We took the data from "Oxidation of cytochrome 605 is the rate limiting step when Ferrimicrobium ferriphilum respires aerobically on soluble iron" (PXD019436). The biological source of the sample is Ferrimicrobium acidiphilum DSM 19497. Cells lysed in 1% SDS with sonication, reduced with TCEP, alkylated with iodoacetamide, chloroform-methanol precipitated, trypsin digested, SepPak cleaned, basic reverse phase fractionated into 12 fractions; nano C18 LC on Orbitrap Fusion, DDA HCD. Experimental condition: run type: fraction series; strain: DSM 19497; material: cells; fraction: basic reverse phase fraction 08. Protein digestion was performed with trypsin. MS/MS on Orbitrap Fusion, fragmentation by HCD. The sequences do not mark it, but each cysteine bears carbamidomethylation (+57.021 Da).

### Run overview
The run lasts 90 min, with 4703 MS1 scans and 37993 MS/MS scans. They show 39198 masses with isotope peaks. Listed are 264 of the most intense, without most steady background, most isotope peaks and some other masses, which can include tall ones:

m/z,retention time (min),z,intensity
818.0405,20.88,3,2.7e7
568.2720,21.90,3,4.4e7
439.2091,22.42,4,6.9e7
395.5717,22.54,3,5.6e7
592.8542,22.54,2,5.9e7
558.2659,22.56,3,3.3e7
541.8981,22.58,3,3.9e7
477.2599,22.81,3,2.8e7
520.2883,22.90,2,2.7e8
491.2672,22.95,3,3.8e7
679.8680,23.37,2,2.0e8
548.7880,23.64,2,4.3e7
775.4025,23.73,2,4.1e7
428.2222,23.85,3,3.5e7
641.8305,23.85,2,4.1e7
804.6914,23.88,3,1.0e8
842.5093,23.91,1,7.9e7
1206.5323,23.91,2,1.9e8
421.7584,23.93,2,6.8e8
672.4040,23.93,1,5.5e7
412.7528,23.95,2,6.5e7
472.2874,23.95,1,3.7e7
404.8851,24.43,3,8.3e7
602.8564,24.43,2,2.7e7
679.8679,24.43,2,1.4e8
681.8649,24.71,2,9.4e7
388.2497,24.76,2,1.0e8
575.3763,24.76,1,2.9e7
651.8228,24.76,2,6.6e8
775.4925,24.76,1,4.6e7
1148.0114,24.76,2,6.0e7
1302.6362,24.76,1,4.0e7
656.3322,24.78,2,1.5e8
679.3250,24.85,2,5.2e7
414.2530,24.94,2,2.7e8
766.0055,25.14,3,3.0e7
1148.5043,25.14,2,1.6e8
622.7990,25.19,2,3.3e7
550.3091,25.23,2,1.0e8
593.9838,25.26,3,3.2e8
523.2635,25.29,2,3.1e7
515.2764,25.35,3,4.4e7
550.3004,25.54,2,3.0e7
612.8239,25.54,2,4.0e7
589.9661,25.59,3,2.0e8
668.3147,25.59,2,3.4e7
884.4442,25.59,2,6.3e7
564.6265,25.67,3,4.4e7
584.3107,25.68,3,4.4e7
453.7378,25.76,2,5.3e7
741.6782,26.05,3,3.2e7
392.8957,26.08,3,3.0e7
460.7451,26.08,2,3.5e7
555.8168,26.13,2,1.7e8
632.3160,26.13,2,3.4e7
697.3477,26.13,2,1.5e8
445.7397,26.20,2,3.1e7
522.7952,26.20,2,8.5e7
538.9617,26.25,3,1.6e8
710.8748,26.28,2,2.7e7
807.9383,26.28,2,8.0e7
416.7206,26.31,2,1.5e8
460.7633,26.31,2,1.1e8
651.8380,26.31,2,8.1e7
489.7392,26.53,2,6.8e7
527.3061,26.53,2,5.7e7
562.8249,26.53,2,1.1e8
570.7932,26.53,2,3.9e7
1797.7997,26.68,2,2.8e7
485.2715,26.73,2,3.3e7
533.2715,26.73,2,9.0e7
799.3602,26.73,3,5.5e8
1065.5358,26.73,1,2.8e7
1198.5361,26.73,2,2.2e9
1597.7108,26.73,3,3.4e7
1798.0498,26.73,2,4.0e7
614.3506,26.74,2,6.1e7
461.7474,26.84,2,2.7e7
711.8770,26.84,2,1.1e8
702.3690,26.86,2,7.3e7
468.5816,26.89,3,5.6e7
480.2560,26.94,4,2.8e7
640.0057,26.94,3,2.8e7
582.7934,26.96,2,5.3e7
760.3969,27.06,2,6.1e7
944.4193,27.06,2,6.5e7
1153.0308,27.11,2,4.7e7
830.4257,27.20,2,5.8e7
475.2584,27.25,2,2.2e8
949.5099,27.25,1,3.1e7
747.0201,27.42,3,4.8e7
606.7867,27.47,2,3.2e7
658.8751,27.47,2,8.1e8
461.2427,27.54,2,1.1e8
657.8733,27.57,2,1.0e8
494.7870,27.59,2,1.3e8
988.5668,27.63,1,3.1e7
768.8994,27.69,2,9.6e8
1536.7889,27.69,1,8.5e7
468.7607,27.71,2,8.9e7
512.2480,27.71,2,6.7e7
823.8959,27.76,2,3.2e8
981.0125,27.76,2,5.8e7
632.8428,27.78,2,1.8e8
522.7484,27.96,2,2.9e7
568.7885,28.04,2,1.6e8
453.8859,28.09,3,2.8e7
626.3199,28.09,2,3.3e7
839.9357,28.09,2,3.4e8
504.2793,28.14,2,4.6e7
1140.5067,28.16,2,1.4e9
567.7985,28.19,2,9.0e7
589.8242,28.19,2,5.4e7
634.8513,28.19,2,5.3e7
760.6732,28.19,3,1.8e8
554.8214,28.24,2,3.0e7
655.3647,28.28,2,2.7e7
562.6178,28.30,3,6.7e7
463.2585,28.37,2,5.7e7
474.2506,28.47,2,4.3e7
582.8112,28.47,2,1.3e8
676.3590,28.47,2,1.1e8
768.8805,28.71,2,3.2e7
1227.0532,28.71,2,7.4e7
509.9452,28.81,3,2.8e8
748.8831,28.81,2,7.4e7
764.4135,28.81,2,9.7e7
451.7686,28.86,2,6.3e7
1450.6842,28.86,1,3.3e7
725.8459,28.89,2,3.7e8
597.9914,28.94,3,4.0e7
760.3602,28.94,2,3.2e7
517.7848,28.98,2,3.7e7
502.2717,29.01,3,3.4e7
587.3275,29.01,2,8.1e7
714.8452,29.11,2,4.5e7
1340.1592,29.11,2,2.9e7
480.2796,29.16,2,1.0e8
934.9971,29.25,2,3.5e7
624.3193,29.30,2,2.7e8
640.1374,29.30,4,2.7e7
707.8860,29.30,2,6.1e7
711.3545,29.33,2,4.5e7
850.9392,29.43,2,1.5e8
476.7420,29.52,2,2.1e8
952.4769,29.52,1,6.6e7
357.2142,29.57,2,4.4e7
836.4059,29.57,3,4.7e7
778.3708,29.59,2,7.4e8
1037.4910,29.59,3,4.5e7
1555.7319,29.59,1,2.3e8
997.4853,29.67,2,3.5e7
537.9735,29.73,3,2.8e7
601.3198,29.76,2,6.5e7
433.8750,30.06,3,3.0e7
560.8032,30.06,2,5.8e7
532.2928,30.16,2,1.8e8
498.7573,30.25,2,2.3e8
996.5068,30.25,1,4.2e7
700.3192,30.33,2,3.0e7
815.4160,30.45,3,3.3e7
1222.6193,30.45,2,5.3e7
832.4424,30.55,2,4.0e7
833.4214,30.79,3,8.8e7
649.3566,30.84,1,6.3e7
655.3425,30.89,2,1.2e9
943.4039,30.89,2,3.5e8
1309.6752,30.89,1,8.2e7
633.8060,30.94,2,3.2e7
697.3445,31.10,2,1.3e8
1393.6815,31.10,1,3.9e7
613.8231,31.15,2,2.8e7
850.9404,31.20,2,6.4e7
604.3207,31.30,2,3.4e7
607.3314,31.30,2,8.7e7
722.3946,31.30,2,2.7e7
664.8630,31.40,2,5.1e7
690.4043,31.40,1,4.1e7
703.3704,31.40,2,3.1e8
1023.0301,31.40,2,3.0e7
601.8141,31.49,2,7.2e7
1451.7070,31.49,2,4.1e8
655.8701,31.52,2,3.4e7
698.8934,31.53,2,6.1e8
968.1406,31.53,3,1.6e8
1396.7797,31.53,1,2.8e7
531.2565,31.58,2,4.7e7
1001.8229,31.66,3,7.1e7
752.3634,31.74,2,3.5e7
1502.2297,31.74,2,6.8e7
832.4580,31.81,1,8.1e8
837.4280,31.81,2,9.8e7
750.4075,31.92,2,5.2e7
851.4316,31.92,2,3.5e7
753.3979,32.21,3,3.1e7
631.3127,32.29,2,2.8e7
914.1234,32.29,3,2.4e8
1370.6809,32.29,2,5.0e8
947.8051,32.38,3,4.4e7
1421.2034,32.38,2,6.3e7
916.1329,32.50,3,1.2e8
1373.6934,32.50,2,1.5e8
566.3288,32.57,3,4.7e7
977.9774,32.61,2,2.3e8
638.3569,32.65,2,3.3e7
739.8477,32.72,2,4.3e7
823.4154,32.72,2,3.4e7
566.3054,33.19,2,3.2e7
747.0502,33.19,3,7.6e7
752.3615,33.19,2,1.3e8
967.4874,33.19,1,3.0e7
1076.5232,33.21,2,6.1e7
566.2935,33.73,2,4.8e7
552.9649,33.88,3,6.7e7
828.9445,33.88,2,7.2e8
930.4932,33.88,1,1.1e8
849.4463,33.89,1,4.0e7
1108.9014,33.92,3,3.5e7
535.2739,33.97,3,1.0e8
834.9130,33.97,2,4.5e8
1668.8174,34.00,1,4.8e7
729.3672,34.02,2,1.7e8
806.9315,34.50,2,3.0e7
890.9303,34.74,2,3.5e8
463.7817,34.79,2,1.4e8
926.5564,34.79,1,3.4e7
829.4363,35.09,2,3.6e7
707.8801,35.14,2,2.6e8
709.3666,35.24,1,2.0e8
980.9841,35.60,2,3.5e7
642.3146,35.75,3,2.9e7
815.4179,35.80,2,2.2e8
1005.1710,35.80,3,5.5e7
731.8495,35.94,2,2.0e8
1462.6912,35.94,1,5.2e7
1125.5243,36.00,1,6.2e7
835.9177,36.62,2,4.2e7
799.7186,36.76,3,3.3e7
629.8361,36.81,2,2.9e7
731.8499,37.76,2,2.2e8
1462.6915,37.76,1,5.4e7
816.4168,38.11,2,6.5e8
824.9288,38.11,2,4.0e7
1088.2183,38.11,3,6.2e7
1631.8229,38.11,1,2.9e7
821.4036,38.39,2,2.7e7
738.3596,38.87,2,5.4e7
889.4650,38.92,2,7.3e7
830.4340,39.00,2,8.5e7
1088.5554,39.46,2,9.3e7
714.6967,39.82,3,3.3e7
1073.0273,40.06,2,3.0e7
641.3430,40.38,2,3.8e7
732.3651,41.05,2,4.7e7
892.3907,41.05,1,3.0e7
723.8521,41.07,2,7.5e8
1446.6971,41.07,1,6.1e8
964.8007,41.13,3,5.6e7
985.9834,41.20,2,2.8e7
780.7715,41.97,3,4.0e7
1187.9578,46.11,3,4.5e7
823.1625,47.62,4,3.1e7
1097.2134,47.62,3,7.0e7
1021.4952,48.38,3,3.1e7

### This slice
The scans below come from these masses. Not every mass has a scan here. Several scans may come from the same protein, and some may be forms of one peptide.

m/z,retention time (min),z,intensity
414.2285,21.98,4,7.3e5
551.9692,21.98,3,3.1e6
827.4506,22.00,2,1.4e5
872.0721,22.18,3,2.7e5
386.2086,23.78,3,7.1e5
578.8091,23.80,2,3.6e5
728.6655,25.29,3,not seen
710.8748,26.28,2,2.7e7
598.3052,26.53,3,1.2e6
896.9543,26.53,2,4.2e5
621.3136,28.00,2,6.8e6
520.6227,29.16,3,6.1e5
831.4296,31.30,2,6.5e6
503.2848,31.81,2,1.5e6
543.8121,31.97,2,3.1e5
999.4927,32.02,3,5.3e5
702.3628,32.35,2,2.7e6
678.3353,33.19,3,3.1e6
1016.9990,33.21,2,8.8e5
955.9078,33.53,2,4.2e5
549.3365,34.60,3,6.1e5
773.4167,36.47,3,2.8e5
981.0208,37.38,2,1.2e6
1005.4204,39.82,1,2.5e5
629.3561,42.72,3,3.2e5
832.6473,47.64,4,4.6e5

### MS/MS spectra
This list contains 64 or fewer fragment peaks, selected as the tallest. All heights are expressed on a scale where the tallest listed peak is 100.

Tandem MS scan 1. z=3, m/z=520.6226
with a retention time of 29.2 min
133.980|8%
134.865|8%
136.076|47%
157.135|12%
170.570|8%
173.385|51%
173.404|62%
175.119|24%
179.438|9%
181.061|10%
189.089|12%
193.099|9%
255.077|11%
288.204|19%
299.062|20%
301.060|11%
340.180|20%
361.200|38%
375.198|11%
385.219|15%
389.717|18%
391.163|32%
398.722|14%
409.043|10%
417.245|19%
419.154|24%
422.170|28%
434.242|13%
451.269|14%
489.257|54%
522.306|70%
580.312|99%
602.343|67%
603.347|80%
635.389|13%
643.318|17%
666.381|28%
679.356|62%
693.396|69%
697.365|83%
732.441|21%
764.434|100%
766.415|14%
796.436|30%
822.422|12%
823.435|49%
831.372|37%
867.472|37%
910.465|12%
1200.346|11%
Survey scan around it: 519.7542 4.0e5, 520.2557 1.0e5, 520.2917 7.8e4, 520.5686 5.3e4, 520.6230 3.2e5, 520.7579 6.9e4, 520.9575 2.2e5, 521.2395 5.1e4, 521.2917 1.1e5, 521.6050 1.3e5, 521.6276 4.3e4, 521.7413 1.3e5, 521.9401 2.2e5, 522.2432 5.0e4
Leading candidate: RVEPAGSVALYELR [high, 99%]
Marked peaks: 175.119: y1 +R | 288.204: y2 +L | 417.245: y3 +E | 580.312: y4 +Y | 693.396: y5 +L | 764.434: y6 +A | 385.219: b3 +RVE | 697.365: b7 | 796.436: b8 +V | 398.722: b8 2+ | 867.472: b9 +A | 434.242: b9 2+ | 679.356: b7-H2O | 340.180: b7-H2O 2+ | 389.717: b8-H2O 2+ | 136.076: immonium Y

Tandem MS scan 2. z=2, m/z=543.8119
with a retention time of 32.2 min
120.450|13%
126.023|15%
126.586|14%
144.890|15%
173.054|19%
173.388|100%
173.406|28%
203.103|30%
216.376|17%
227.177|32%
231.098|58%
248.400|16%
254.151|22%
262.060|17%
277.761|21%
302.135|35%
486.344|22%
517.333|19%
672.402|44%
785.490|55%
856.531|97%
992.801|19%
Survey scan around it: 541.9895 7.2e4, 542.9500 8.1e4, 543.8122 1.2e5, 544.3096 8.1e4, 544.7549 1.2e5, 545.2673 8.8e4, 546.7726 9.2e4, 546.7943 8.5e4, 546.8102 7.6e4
Leading candidate: TEALADVLVR [fairly high, 90%]
Marked peaks: 486.344: y4 | 672.402: y6 +AD | 785.490: y7 +L | 856.531: y8 +A | 231.098: b2 +TE | 302.135: b3 +A | 203.103: a2

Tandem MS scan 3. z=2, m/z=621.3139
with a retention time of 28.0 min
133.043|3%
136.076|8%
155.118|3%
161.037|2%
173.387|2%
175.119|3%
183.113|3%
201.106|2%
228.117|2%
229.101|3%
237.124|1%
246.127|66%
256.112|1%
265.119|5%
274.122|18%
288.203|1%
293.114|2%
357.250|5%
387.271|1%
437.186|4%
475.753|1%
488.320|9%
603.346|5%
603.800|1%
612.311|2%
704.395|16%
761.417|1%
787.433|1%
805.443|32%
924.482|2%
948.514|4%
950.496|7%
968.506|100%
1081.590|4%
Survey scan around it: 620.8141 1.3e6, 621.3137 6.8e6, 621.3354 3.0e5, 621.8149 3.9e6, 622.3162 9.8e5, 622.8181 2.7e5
Leading candidate: CIYTTDTVLR [high, 99%]
Marked peaks: 175.119: y1 +R | 288.203: y2 +L | 387.271: y3 +V | 488.320: y4 +T | 603.346: y5 +D | 704.395: y6 +T | 805.443: y7 +T | 968.506: y8 +Y | 1081.590: y9 +I | 274.122: b2 +CI | 437.186: b3 +Y | 787.433: y7-H2O | 950.496: y8-H2O | 475.753: y8-H2O 2+ | 256.112: b2-H2O | 133.043: a1 | 246.127: a2 | 612.311: precursor-H2O 2+ | 237.124: internal-YT-CO | 265.119: internal-YT | 136.076: immonium Y

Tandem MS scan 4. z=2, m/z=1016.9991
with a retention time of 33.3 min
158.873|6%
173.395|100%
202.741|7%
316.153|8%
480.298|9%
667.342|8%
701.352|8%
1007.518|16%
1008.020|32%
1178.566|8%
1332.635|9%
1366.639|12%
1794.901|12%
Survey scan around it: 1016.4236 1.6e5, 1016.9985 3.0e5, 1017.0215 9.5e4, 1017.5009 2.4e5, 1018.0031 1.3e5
Leading candidate: THSLDLLDDSQLASYQAR [low, 60%]; else anything else [low, 40%]
Marked peaks: 1366.639: y12 | 1794.901: y16 | 667.342: b6

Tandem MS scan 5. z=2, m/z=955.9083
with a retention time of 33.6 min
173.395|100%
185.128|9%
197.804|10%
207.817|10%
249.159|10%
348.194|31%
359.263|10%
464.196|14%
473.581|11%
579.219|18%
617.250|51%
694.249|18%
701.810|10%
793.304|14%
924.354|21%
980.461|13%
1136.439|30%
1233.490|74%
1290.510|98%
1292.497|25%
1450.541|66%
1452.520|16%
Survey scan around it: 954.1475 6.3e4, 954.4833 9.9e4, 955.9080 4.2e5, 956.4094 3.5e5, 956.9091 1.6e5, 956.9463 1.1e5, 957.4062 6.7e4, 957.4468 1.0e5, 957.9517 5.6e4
Leading candidate: LAYLCGPPDMVDDCER [high, 99%]
Marked peaks: 464.196: y3 +CER | 579.219: y4 +D | 694.249: y5 +D | 924.354: y7 +MV | 1136.439: y9 +PD | 1233.490: y10 +P | 617.250: y10 2+ | 1290.510: y11 +G | 1450.541: y12 +C | 185.128: b2 +LA | 348.194: b3 +Y

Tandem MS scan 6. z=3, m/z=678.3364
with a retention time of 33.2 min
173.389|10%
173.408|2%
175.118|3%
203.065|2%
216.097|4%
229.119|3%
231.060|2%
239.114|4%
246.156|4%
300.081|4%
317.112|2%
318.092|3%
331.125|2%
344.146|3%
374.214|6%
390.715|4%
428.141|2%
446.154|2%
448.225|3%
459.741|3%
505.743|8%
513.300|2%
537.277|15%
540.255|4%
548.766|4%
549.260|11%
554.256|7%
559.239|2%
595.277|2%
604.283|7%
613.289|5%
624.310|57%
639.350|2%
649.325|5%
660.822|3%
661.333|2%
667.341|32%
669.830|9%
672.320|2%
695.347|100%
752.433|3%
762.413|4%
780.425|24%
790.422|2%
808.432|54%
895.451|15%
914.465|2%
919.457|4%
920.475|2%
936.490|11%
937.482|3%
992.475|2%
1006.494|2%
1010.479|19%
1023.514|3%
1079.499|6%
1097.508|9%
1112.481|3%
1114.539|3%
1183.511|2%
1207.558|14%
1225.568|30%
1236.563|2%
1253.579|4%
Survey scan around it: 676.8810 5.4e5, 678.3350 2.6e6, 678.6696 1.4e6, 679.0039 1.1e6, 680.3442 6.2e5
Leading candidate: THSLDLLDDSQLASYQAR [high, 98%]
Marked peaks: 175.118: y1 +R | 246.156: y2 +A | 374.214: y3 +Q | 537.277: y4 +Y | 624.310: y5 +S | 695.347: y6 +A | 808.432: y7 +L | 936.490: y8 +Q | 1023.514: y9 +S | 1253.579: y11 +DD | 239.114: b2 +TH | 554.256: b5 +SLD | 667.341: b6 +L | 780.425: b7 +L | 390.715: b7 2+ | 895.451: b8 +D | 448.225: b8 2+ | 1010.479: b9 +D | 505.743: b9 2+ | 1097.508: b10 +S | 549.260: b10 2+ | 1225.568: b11 +Q | 613.289: b11 2+ | 669.830: b12 2+ +L | 790.422: y7-H2O | 919.457: y8-NH3 | 459.741: y8-H2O 2+ | 1006.494: y9-NH3 | 649.325: b6-H2O | 762.413: b7-H2O | 992.475: b9-H2O | 1079.499: b10-H2O | 540.255: b10-H2O 2+ | 1207.558: b11-H2O | 604.283: b11-H2O 2+ | 660.822: b12-H2O 2+ | 752.433: a7 | 203.065: internal-DS | 216.097: internal-SQ | 229.119: internal-LD | 231.060: internal-DD | 300.081: internal-DDS-H2O | 318.092: internal-DDS | 331.125: internal-DSQ | 344.146: internal-LDD | 446.154: internal-DDSQ

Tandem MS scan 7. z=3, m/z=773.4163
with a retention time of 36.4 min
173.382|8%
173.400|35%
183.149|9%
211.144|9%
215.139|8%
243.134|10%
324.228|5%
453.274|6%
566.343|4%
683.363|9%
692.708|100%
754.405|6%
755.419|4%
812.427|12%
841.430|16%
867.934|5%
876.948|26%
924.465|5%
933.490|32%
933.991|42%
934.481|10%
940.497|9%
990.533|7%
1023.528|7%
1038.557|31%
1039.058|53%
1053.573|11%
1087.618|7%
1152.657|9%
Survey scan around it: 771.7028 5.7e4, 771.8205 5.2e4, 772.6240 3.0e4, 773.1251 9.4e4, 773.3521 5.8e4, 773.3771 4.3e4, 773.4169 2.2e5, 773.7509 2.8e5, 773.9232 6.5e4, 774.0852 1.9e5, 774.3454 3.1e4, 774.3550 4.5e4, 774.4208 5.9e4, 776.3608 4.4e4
Leading candidate: IEPLLQ[Deamidated]DEQVVLVSAHGNSLR [fairly high, 85%]; else IEPLLQDEQ[Deamidated]VVLVSAHGNSLR [very low, 10%]
Marked peaks, assuming the first: 683.363: y6 | 754.405: y7 +A | 841.430: y8 +S | 940.497: y9 +V | 1053.573: y10 +L | 1152.657: y11 +V | 812.427: y15 2+ | 876.948: y16 2+ +Q[Deamidated] | 933.490: y17 2+ +L | 1038.557: y19 2+ +PL | 692.708: y19 3+ | 243.134: b2 +IE | 453.274: b4 +PL | 867.934: y16-H2O 2+ | 215.139: a2 | 324.228: internal-PLL | 933.991: y17 2+ 13C | 1039.058: y19 2+ 13C

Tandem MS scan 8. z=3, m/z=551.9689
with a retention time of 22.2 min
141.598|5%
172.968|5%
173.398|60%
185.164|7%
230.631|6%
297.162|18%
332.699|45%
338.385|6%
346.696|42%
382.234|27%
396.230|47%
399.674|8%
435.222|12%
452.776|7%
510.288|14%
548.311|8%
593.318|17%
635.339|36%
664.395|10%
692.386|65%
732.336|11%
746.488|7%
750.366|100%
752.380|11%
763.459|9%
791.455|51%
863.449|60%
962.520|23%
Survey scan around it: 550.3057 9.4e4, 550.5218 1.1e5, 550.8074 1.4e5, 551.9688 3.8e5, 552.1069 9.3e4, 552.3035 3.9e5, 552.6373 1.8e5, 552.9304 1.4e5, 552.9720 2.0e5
Leading candidate: LRHEGVVIDSINSSK [high, 99%]
Marked peaks: 435.222: y4 | 548.311: y5 +I | 635.339: y6 +S | 750.366: y7 +D | 863.449: y8 +I | 962.520: y9 +V | 593.318: b5 | 297.162: b5 2+ | 692.386: b6 +V | 346.696: b6 2+ | 791.455: b7 +V | 396.230: b7 2+ | 452.776: b8 2+ +I | 510.288: b9 2+ +D | 664.395: a6 | 763.459: a7

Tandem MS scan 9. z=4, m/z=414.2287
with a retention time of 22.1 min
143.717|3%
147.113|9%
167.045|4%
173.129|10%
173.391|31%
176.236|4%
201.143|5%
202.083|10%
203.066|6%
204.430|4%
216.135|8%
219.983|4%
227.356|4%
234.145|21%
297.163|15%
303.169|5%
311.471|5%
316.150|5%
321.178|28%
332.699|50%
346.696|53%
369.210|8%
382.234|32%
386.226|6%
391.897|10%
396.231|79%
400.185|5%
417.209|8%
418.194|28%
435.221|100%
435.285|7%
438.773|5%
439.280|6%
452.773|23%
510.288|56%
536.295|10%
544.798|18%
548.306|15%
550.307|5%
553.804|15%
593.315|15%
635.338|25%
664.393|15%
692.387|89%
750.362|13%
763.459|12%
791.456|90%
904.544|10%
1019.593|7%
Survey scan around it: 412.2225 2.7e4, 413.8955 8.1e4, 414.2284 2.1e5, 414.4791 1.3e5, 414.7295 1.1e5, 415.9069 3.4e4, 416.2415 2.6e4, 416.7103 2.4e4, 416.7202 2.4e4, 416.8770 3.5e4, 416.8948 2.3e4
Same neutral mass as scan 8, at another charge and at about the same time. Shared peaks include scan 8's b7, b7 2+, b8 2+, b9 2+, y4, y5, y6 and y7.
Leading candidate: LRHEGVVIDSINSSK [high, 99%]
Marked peaks: 147.113: y1 +K | 234.145: y2 +S | 321.178: y3 +S | 435.221: y4 +N | 548.306: y5 +I | 635.338: y6 +S | 750.362: y7 +D | 536.295: b4 | 593.315: b5 +G | 297.163: b5 2+ | 692.387: b6 +V | 346.696: b6 2+ | 791.456: b7 +V | 396.231: b7 2+ | 904.544: b8 +I | 452.773: b8 2+ | 510.288: b9 2+ +D | 553.804: b10 2+ +S | 216.135: y2-H2O | 303.169: y3-H2O | 417.209: y4-H2O | 418.194: y4-NH3 | 544.798: b10-H2O 2+ | 664.393: a6 | 763.459: a7 | 202.083: internal-NS | 203.066: internal-DS | 316.150: internal-IDS

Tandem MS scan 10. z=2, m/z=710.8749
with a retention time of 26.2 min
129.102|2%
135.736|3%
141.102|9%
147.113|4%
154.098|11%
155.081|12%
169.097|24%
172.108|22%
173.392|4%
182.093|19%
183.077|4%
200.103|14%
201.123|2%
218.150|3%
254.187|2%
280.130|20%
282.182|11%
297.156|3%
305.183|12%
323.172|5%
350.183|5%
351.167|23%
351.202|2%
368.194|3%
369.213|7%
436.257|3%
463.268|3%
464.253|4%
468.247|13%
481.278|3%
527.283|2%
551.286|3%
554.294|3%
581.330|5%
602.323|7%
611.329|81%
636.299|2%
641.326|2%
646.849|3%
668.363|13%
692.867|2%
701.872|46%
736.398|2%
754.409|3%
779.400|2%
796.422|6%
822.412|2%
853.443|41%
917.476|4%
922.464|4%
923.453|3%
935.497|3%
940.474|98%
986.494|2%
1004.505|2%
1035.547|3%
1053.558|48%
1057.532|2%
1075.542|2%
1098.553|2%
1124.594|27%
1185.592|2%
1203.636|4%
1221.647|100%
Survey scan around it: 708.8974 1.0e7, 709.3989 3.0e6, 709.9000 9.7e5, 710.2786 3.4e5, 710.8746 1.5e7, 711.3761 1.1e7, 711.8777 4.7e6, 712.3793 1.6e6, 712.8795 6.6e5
Leading candidate: QAPALSGQSLYSAK [high, 99%]
Marked peaks: 147.113: y1 +K | 218.150: y2 +A | 305.183: y3 +S | 468.247: y4 +Y | 581.330: y5 +L | 668.363: y6 +S | 796.422: y7 +Q | 853.443: y8 +G | 940.474: y9 +S | 1053.558: y10 +L | 527.283: y10 2+ | 1124.594: y11 +A | 1221.647: y12 +P | 611.329: y12 2+ | 646.849: y13 2+ +A | 200.103: b2 +QA | 297.156: b3 +P | 368.194: b4 +A | 481.278: b5 +L | 129.102: y1-H2O | 201.123: y2-NH3 | 779.400: y7-NH3 | 922.464: y9-H2O | 923.453: y9-NH3 | 1035.547: y10-H2O | 554.294: y11-NH3 2+ | 1203.636: y12-H2O | 602.323: y12-H2O 2+ | 182.093: b2-H2O | 183.077: b2-NH3 | 280.130: b3-NH3 | 350.183: b4-H2O | 351.167: b4-NH3 | 463.268: b5-H2O | 464.253: b5-NH3 | 551.286: b6-NH3 | 822.412: b9-H2O | 935.497: b10-H2O | 1098.553: b11-H2O | 1185.592: b12-H2O | 172.108: a2 | 701.872: precursor-H2O 2+ | 141.102: internal-AP-CO | 169.097: internal-AP | 282.182: internal-PAL | 369.213: internal-PALS

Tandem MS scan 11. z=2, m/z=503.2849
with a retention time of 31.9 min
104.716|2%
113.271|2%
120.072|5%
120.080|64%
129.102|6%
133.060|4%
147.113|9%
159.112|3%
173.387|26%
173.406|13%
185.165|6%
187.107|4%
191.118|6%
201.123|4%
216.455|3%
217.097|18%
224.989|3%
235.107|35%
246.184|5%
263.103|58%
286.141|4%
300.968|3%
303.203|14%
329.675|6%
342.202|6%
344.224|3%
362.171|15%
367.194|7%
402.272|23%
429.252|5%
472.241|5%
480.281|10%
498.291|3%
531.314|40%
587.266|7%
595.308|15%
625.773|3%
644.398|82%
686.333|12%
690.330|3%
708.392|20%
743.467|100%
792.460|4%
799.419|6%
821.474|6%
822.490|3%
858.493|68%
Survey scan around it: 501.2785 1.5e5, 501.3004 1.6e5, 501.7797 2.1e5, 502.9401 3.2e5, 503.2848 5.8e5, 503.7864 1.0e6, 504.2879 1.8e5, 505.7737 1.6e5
Leading candidate: FDVIEVGVK [high, 99%]
Marked peaks: 147.113: y1 +K | 246.184: y2 +V | 303.203: y3 +G | 402.272: y4 +V | 531.314: y5 +E | 644.398: y6 +I | 743.467: y7 +V | 858.493: y8 +D | 263.103: b2 +FD | 362.171: b3 +V | 129.102: y1-H2O | 235.107: a2 | 286.141: internal-EVG | 342.202: internal-VIE | 120.080: immonium F

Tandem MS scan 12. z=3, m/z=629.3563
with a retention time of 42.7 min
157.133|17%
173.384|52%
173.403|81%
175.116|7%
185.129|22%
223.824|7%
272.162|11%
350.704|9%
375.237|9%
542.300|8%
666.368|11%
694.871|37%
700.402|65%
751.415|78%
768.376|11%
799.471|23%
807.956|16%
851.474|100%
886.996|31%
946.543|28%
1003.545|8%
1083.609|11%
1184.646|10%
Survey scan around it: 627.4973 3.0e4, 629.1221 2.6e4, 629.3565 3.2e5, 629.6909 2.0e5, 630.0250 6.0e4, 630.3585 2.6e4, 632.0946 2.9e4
Leading candidate: LASILGFTHFVPIDSLR [high, 99%]
Marked peaks: 175.116: y1 +R | 375.237: y3 +SL | 700.402: y6 +PID | 350.704: y6 2+ | 799.471: y7 +V | 946.543: y8 +F | 1083.609: y9 +H | 542.300: y9 2+ | 1184.646: y10 +T | 666.368: y11 2+ +F | 694.871: y12 2+ +G | 751.415: y13 2+ +L | 807.956: y14 2+ +I | 851.474: y15 2+ +S | 886.996: y16 2+ +A | 185.129: b2 +LA | 272.162: b3 +S | 157.133: a2

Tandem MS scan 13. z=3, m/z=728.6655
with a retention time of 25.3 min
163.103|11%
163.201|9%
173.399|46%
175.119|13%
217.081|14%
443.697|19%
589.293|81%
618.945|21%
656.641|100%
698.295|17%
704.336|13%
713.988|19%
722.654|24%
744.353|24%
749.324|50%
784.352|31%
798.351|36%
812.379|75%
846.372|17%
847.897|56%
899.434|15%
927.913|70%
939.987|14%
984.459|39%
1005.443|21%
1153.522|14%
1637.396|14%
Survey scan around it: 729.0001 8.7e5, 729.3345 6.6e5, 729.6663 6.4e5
Leading candidate: TDICAHLQ[Deamidated]LTSGHCPTTDR [fairly high, 90%]
Marked peaks: 175.119: y1 +R | 589.293: y5 | 749.324: y6 +C | 443.697: y7 2+ +H | 812.379: y14 2+ | 847.897: y15 2+ +A | 927.913: y16 2+ +C | 618.945: y16 3+ | 984.459: y17 2+ +I | 656.641: y17 3+ | 217.081: b2 +TD | 698.295: b6 | 798.351: b14 2+ | 1005.443: b18 2+ | 722.654: precursor-H2O 3+

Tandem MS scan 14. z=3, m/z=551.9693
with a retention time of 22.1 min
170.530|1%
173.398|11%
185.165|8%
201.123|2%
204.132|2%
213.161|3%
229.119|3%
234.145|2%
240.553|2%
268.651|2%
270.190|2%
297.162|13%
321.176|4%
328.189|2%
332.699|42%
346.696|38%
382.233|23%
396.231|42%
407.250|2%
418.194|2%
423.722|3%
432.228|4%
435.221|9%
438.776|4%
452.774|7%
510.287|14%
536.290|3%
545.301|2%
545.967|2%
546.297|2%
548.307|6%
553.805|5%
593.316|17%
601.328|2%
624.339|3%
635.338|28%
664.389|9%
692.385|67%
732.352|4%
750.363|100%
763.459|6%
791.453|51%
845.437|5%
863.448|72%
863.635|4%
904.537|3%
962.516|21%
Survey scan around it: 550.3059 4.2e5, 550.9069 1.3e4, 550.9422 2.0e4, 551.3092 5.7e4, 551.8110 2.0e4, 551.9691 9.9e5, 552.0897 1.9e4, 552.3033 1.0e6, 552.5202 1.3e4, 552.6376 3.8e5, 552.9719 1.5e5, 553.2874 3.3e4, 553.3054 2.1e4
The same neutral mass as scan 9, at another charge and at about the same time. The peaks in common include scan 9's b9 2+, b10 2+, y2, y3, y4, y5, y6 and y7.
Leading candidate: LRHEGVVIDSINSSK [high, 99%]
Marked peaks: 234.145: y2 +SK | 321.176: y3 +S | 435.221: y4 +N | 548.307: y5 +I | 635.338: y6 +S | 750.363: y7 +D | 863.448: y8 +I | 432.228: y8 2+ | 962.516: y9 +V | 270.190: b2 +LR | 407.250: b3 +H | 204.132: b3 2+ | 536.290: b4 +E | 268.651: b4 2+ | 593.316: b5 +G | 297.162: b5 2+ | 692.385: b6 +V | 346.696: b6 2+ | 791.453: b7 +V | 396.231: b7 2+ | 904.537: b8 +I | 452.774: b8 2+ | 510.287: b9 2+ +D | 553.805: b10 2+ +S | 418.194: y4-NH3 | 732.352: y7-H2O | 845.437: y8-H2O | 664.389: a6 | 763.459: a7 | 545.967: precursor-H2O 3+ | 546.297: precursor-NH3 3+ | 185.165: internal-VI-CO | 201.123: internal-SI | 213.161: internal-VI | 229.119: internal-ID | 328.189: internal-VID

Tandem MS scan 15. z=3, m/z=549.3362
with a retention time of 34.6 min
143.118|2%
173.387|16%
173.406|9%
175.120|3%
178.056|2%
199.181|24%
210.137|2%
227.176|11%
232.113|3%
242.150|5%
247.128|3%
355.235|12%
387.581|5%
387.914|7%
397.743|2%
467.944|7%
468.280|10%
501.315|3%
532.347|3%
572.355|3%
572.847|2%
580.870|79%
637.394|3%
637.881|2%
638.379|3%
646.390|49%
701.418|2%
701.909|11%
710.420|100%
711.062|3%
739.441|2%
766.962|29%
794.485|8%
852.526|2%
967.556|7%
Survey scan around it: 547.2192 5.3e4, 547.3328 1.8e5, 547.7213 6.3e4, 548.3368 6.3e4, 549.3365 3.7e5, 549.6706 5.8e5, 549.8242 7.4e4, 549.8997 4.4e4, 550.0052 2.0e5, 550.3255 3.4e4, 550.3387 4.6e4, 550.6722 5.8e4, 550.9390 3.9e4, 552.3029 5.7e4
Leading candidate: ILQMPLRPPVVNIR [high, 99%]
Marked peaks: 175.120: y1 +R | 501.315: y4 +VNI | 794.485: y7 +PPV | 532.347: y9 2+ +LR | 580.870: y10 2+ +P | 646.390: y11 2+ +M | 710.420: y12 2+ +Q | 766.962: y13 2+ +L | 227.176: b2 +IL | 355.235: b3 +Q | 572.355: y10-NH3 2+ | 637.881: y11-NH3 2+ | 701.909: y12-NH3 2+ | 199.181: a2 | 242.150: internal-LQ | 638.379: y11-NH3 2+ 13C

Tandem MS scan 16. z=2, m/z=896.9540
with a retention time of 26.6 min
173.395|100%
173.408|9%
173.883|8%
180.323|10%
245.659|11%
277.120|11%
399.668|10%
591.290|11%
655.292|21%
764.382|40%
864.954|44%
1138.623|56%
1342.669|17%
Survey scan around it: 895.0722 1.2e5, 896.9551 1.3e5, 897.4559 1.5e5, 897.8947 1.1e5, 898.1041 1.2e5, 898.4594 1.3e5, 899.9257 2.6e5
Leading candidate: ALEHGM[Oxidation]PPTGGLGIGVDR [low, 60%]; else anything else [low, 40%]
Marked peaks: 1138.623: y12 | 1342.669: y14 +GM[Oxidation] | 655.292: b6 | 591.290: b6-CH4SO | 864.954: precursor-CH4SO 2+

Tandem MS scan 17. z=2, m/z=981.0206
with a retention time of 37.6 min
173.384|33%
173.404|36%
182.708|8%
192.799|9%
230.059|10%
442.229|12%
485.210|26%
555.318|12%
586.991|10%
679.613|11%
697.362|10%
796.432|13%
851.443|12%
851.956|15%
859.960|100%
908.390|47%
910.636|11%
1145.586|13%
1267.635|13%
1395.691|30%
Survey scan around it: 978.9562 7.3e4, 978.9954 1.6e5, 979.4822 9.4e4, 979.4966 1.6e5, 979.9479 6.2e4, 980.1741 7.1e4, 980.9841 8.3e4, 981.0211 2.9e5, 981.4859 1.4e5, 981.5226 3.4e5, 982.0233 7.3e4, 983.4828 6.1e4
Leading candidate: IEPLLQDEQVVLVSAHGN [fairly high, 90%]
Marked peaks: 485.210: y5 | 697.362: y7 +LV | 796.432: y8 +V | 1267.635: y12 | 1395.691: y13 +Q | 859.960: y16 2+ +PLL | 851.443: y16-NH3 2+

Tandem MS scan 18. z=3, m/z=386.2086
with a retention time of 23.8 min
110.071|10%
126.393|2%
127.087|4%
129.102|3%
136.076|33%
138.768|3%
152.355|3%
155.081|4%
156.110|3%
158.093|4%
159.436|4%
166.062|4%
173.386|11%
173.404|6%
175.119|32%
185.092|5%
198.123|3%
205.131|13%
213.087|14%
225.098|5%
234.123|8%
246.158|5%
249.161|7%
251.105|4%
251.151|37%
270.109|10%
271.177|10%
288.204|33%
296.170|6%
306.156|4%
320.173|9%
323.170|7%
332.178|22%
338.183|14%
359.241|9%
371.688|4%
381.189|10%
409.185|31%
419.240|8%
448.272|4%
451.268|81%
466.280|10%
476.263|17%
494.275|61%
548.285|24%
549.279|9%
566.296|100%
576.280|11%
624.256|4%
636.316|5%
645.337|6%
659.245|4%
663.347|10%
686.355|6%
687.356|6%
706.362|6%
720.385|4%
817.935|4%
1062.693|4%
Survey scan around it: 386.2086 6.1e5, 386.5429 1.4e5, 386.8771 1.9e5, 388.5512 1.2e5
Leading candidate: LHSVGPDYLR [high, 99%]
Marked peaks: 175.119: y1 +R | 288.204: y2 +L | 451.268: y3 +Y | 566.296: y4 +D | 663.347: y5 +P | 332.178: y5 2+ | 251.151: b2 +LH | 338.183: b3 +S | 494.275: b5 +VG | 296.170: b6 2+ +P | 706.362: b7 +D | 158.093: y1-NH3 | 271.177: y2-NH3 | 548.285: y4-H2O | 645.337: y5-H2O | 323.170: y5-H2O 2+ | 320.173: b3-H2O | 419.240: b4-H2O | 476.263: b5-H2O | 466.280: a5 | 127.087: internal-GP-CO | 155.081: internal-GP | 185.092: internal-PD-CO | 213.087: internal-PD | 225.098: internal-HS | 270.109: internal-GPD | 381.189: internal-HSVG | 110.071: immonium H | 136.076: immonium Y

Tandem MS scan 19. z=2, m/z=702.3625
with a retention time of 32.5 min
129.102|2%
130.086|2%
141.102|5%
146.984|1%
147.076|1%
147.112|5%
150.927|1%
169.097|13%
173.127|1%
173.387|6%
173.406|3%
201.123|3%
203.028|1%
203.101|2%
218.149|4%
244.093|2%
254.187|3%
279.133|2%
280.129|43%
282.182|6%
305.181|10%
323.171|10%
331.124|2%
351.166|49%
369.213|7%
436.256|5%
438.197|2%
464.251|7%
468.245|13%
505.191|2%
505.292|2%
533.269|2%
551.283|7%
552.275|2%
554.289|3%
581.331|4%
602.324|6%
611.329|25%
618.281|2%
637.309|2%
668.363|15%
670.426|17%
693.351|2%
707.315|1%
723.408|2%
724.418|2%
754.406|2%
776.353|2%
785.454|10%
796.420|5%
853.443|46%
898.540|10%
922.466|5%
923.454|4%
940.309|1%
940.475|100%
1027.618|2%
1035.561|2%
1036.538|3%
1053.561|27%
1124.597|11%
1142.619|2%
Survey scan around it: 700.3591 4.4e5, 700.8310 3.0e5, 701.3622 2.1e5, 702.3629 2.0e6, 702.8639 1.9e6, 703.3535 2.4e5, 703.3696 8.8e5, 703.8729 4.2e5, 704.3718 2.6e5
Compared with scan 10, the neutral mass is about 17.02 Da lighter. Shared peaks include scan 10's y5, y6, y7, y8, y9, y10, y11 and y12 2+. Moved by the same mass: scan 10's b3 to 280.129, b4 to 351.166, b5 to 464.251.
Leading candidate: [Gln->pyro-Glu]-QAPALSGQSLYSAK [high, 99%]
Marked peaks: 147.112: y1 +K | 218.149: y2 +A | 305.181: y3 +S | 468.245: y4 +Y | 581.331: y5 +L | 668.363: y6 +S | 796.420: y7 +Q | 853.443: y8 +G | 940.475: y9 +S | 1053.561: y10 +L | 1124.597: y11 +A | 611.329: y12 2+ +P | 280.129: b3 +[Gln->pyro-Glu]-QAP | 351.166: b4 +A | 464.251: b5 +L | 551.283: b6 +S | 129.102: y1-H2O | 130.086: y1-NH3 | 201.123: y2-NH3 | 922.466: y9-H2O | 923.454: y9-NH3 | 1036.538: y10-NH3 | 554.289: y11-NH3 2+ | 602.324: y12-H2O 2+ | 533.269: b6-H2O | 323.171: a4 | 436.256: a5 | 141.102: internal-AP-CO | 169.097: internal-AP | 282.182: internal-PAL | 369.213: internal-PALS

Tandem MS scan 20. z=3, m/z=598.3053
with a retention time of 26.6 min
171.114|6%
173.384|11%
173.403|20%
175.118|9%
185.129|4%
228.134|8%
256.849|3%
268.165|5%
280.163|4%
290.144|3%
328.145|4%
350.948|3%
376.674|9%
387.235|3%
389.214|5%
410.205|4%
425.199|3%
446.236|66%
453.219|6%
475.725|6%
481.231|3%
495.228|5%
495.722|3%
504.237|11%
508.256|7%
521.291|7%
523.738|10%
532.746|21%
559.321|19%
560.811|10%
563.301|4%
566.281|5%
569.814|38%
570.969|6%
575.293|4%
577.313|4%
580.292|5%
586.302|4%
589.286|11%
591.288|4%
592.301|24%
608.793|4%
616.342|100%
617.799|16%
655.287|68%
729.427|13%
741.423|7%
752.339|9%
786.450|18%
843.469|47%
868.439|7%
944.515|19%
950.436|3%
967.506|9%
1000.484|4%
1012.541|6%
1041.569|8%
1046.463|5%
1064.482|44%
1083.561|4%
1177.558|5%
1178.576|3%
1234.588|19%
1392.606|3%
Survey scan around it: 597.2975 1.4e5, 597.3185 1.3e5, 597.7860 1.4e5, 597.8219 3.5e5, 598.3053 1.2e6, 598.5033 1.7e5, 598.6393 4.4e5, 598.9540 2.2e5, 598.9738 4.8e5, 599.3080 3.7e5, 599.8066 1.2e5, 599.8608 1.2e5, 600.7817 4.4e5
Leading candidate: ALEHGM[Oxidation]PPTGGLGIGVDR [high, 99%]
Marked peaks: 175.118: y1 +R | 290.144: y2 +D | 389.214: y3 +V | 446.236: y4 +G | 559.321: y5 +I | 280.163: y5 2+ | 616.342: y6 +G | 729.427: y7 +L | 786.450: y8 +G | 843.469: y9 +G | 944.515: y10 +T | 1041.569: y11 +P | 521.291: y11 2+ | 569.814: y12 2+ +P | 185.129: b2 +AL | 508.256: b5 +EHG | 655.287: b6 +M[Oxidation] | 328.145: b6 2+ | 752.339: b7 +P | 376.674: b7 2+ | 425.199: b8 2+ +P | 950.436: b9 +T | 475.725: b9 2+ | 504.237: b10 2+ +G | 1064.482: b11 +G | 532.746: b11 2+ | 1177.558: b12 +L | 589.286: b12 2+ | 1234.588: b13 +G | 617.799: b13 2+ | 560.811: y12-H2O 2+ | 591.288: b6-CH4SO | 495.228: b10-H2O 2+ | 1000.484: b11-CH4SO | 1046.463: b11-H2O | 523.738: b11-H2O 2+ | 608.793: b13-H2O 2+ | 592.301: precursor-H2O 3+ | 171.114: internal-GL | 228.134: internal-GGL | 410.205: internal-PPTGG

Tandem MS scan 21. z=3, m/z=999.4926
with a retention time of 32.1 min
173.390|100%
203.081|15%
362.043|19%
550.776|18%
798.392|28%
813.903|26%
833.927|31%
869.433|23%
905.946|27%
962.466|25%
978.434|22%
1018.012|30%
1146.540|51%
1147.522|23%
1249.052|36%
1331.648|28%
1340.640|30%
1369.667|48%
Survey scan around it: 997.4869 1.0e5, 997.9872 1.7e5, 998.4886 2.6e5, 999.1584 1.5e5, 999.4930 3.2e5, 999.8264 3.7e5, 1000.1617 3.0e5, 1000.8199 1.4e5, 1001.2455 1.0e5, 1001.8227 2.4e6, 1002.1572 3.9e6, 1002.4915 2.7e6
Leading candidate: unidentified

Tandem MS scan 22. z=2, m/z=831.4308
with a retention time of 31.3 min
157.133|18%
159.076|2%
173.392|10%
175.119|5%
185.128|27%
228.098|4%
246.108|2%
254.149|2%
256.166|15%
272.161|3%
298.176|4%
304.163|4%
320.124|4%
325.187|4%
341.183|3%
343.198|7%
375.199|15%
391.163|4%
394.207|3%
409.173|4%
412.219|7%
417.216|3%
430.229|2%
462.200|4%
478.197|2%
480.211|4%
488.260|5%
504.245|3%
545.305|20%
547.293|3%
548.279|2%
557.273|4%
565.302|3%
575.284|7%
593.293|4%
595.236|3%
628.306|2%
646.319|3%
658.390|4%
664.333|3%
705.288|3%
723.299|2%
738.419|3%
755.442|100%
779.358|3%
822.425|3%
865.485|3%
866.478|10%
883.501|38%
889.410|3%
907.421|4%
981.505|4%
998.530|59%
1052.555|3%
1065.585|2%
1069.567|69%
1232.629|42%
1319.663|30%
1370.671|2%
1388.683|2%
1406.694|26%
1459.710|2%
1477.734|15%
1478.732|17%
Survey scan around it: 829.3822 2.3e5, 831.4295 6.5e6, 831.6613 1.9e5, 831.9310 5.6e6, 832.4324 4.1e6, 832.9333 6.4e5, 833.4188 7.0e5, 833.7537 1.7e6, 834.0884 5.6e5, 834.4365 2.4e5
Leading candidate: ALASSYADQPLGLAER [high, 99%]
Marked peaks: 175.119: y1 +R | 304.163: y2 +E | 375.199: y3 +A | 545.305: y5 +GL | 658.390: y6 +L | 755.442: y7 +P | 883.501: y8 +Q | 998.530: y9 +D | 1069.567: y10 +A | 1232.629: y11 +Y | 1319.663: y12 +S | 1406.694: y13 +S | 1477.734: y14 +A | 185.128: b2 +AL | 256.166: b3 +A | 343.198: b4 +S | 430.229: b5 +S | 593.293: b6 +Y | 664.333: b7 +A | 779.358: b8 +D | 907.421: b9 +Q | 738.419: y7-NH3 | 865.485: y8-H2O | 866.478: y8-NH3 | 981.505: y9-NH3 | 1388.683: y13-H2O | 1459.710: y14-H2O | 325.187: b4-H2O | 412.219: b5-H2O | 575.284: b6-H2O | 646.319: b7-H2O | 889.410: b9-H2O | 157.133: a2 | 565.302: a6 | 822.425: precursor-H2O 2+ | 159.076: internal-AS | 228.098: internal-ASS-H2O | 246.108: internal-ASS | 254.149: internal-LAS-H2O | 272.161: internal-LAS | 409.173: internal-ASSY | 478.197: internal-YADQ | 1478.732: y14 13C

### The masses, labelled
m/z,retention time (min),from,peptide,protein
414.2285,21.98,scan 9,LRHEGVVIDSINSSK,FtsX-like permease family protein (A0A0D8FUV1)
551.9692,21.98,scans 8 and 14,LRHEGVVIDSINSSK,FtsX-like permease family protein (A0A0D8FUV1)
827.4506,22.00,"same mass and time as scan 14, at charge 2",LRHEGVVIDSINSSK,FtsX-like permease family protein (A0A0D8FUV1)
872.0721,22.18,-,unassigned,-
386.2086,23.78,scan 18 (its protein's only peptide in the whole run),LHSVGPDYLR,YbaK / prolyl-tRNA synthetases associated domain protein (A0A0D8FXB9) (rests on one peptide)
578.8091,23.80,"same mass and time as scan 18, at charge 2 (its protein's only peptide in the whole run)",LHSVGPDYLR,YbaK / prolyl-tRNA synthetases associated domain protein (A0A0D8FXB9) (rests on one peptide)
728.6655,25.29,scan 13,TDICAHLQ[Deamidated]LTSGHCPTTDR,FtsX-like permease family protein (A0A0D8FUV1)
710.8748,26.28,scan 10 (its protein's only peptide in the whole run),QAPALSGQSLYSAK,cycY (rests on one peptide)
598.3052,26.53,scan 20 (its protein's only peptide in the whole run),ALEHGM[Oxidation]PPTGGLGIGVDR,lysS (rests on one peptide)
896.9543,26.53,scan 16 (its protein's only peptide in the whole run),ALEHGM[Oxidation]PPTGGLGIGVDR (uncertain),"lysS, if the peptide is right (rests on one peptide)"
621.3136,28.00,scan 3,CIYTTDTVLR,gpmA
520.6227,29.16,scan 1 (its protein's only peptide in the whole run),RVEPAGSVALYELR,furA (rests on one peptide)
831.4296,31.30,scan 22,ALASSYADQPLGLAER,FtsX-like permease family protein (A0A0D8FUV1)
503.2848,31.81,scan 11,FDVIEVGVK,paaE
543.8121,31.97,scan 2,TEALADVLVR,gpmA
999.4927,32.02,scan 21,unassigned,-
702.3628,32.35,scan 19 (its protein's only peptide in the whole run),[Gln->pyro-Glu]-QAPALSGQSLYSAK,cycY (rests on one peptide)
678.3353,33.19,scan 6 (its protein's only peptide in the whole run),THSLDLLDDSQLASYQAR,RsiG-like domain-containing protein (A0A0D8FWW6) (rests on one peptide)
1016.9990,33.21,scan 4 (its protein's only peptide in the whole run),THSLDLLDDSQLASYQAR (uncertain),"RsiG-like domain-containing protein (A0A0D8FWW6), if the peptide is right (rests on one peptide)"
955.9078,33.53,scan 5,LAYLCGPPDMVDDCER,paaE
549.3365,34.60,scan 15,ILQMPLRPPVVNIR,FtsX-like permease family protein (A0A0D8FUV1)
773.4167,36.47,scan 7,IEPLLQ[Deamidated]DEQVVLVSAHGNSLR (site uncertain),gpmA
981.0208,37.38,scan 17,IEPLLQDEQVVLVSAHGN,gpmA
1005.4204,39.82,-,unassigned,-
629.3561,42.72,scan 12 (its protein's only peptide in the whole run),LASILGFTHFVPIDSLR,cysA2 (rests on one peptide)
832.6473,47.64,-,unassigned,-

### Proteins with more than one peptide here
- Scans 2, 3, 7 and 17: 4 peptides of 2,3-bisphosphoglycerate-dependent phosphoglycerate mutase (gpmA, A0A0D8FVC7). These scans cover residues 61-70, 149-158 and 167-187 of its 228 residues.
- Scans 5 and 11: 2 peptides of 1,2-phenylacetyl-CoA epoxidase, subunit E (paaE, A0A0D8FXB6). These scans cover residues 82-90 and 223-238 of its 256 residues.
- Scans 8, 9, 13, 14, 15 and 22: 4 peptides of FtsX-like permease family protein (FEAC_14960, A0A0D8FUV1). These scans cover residues 124-142, 249-262 and 877-907 of its 1043 residues.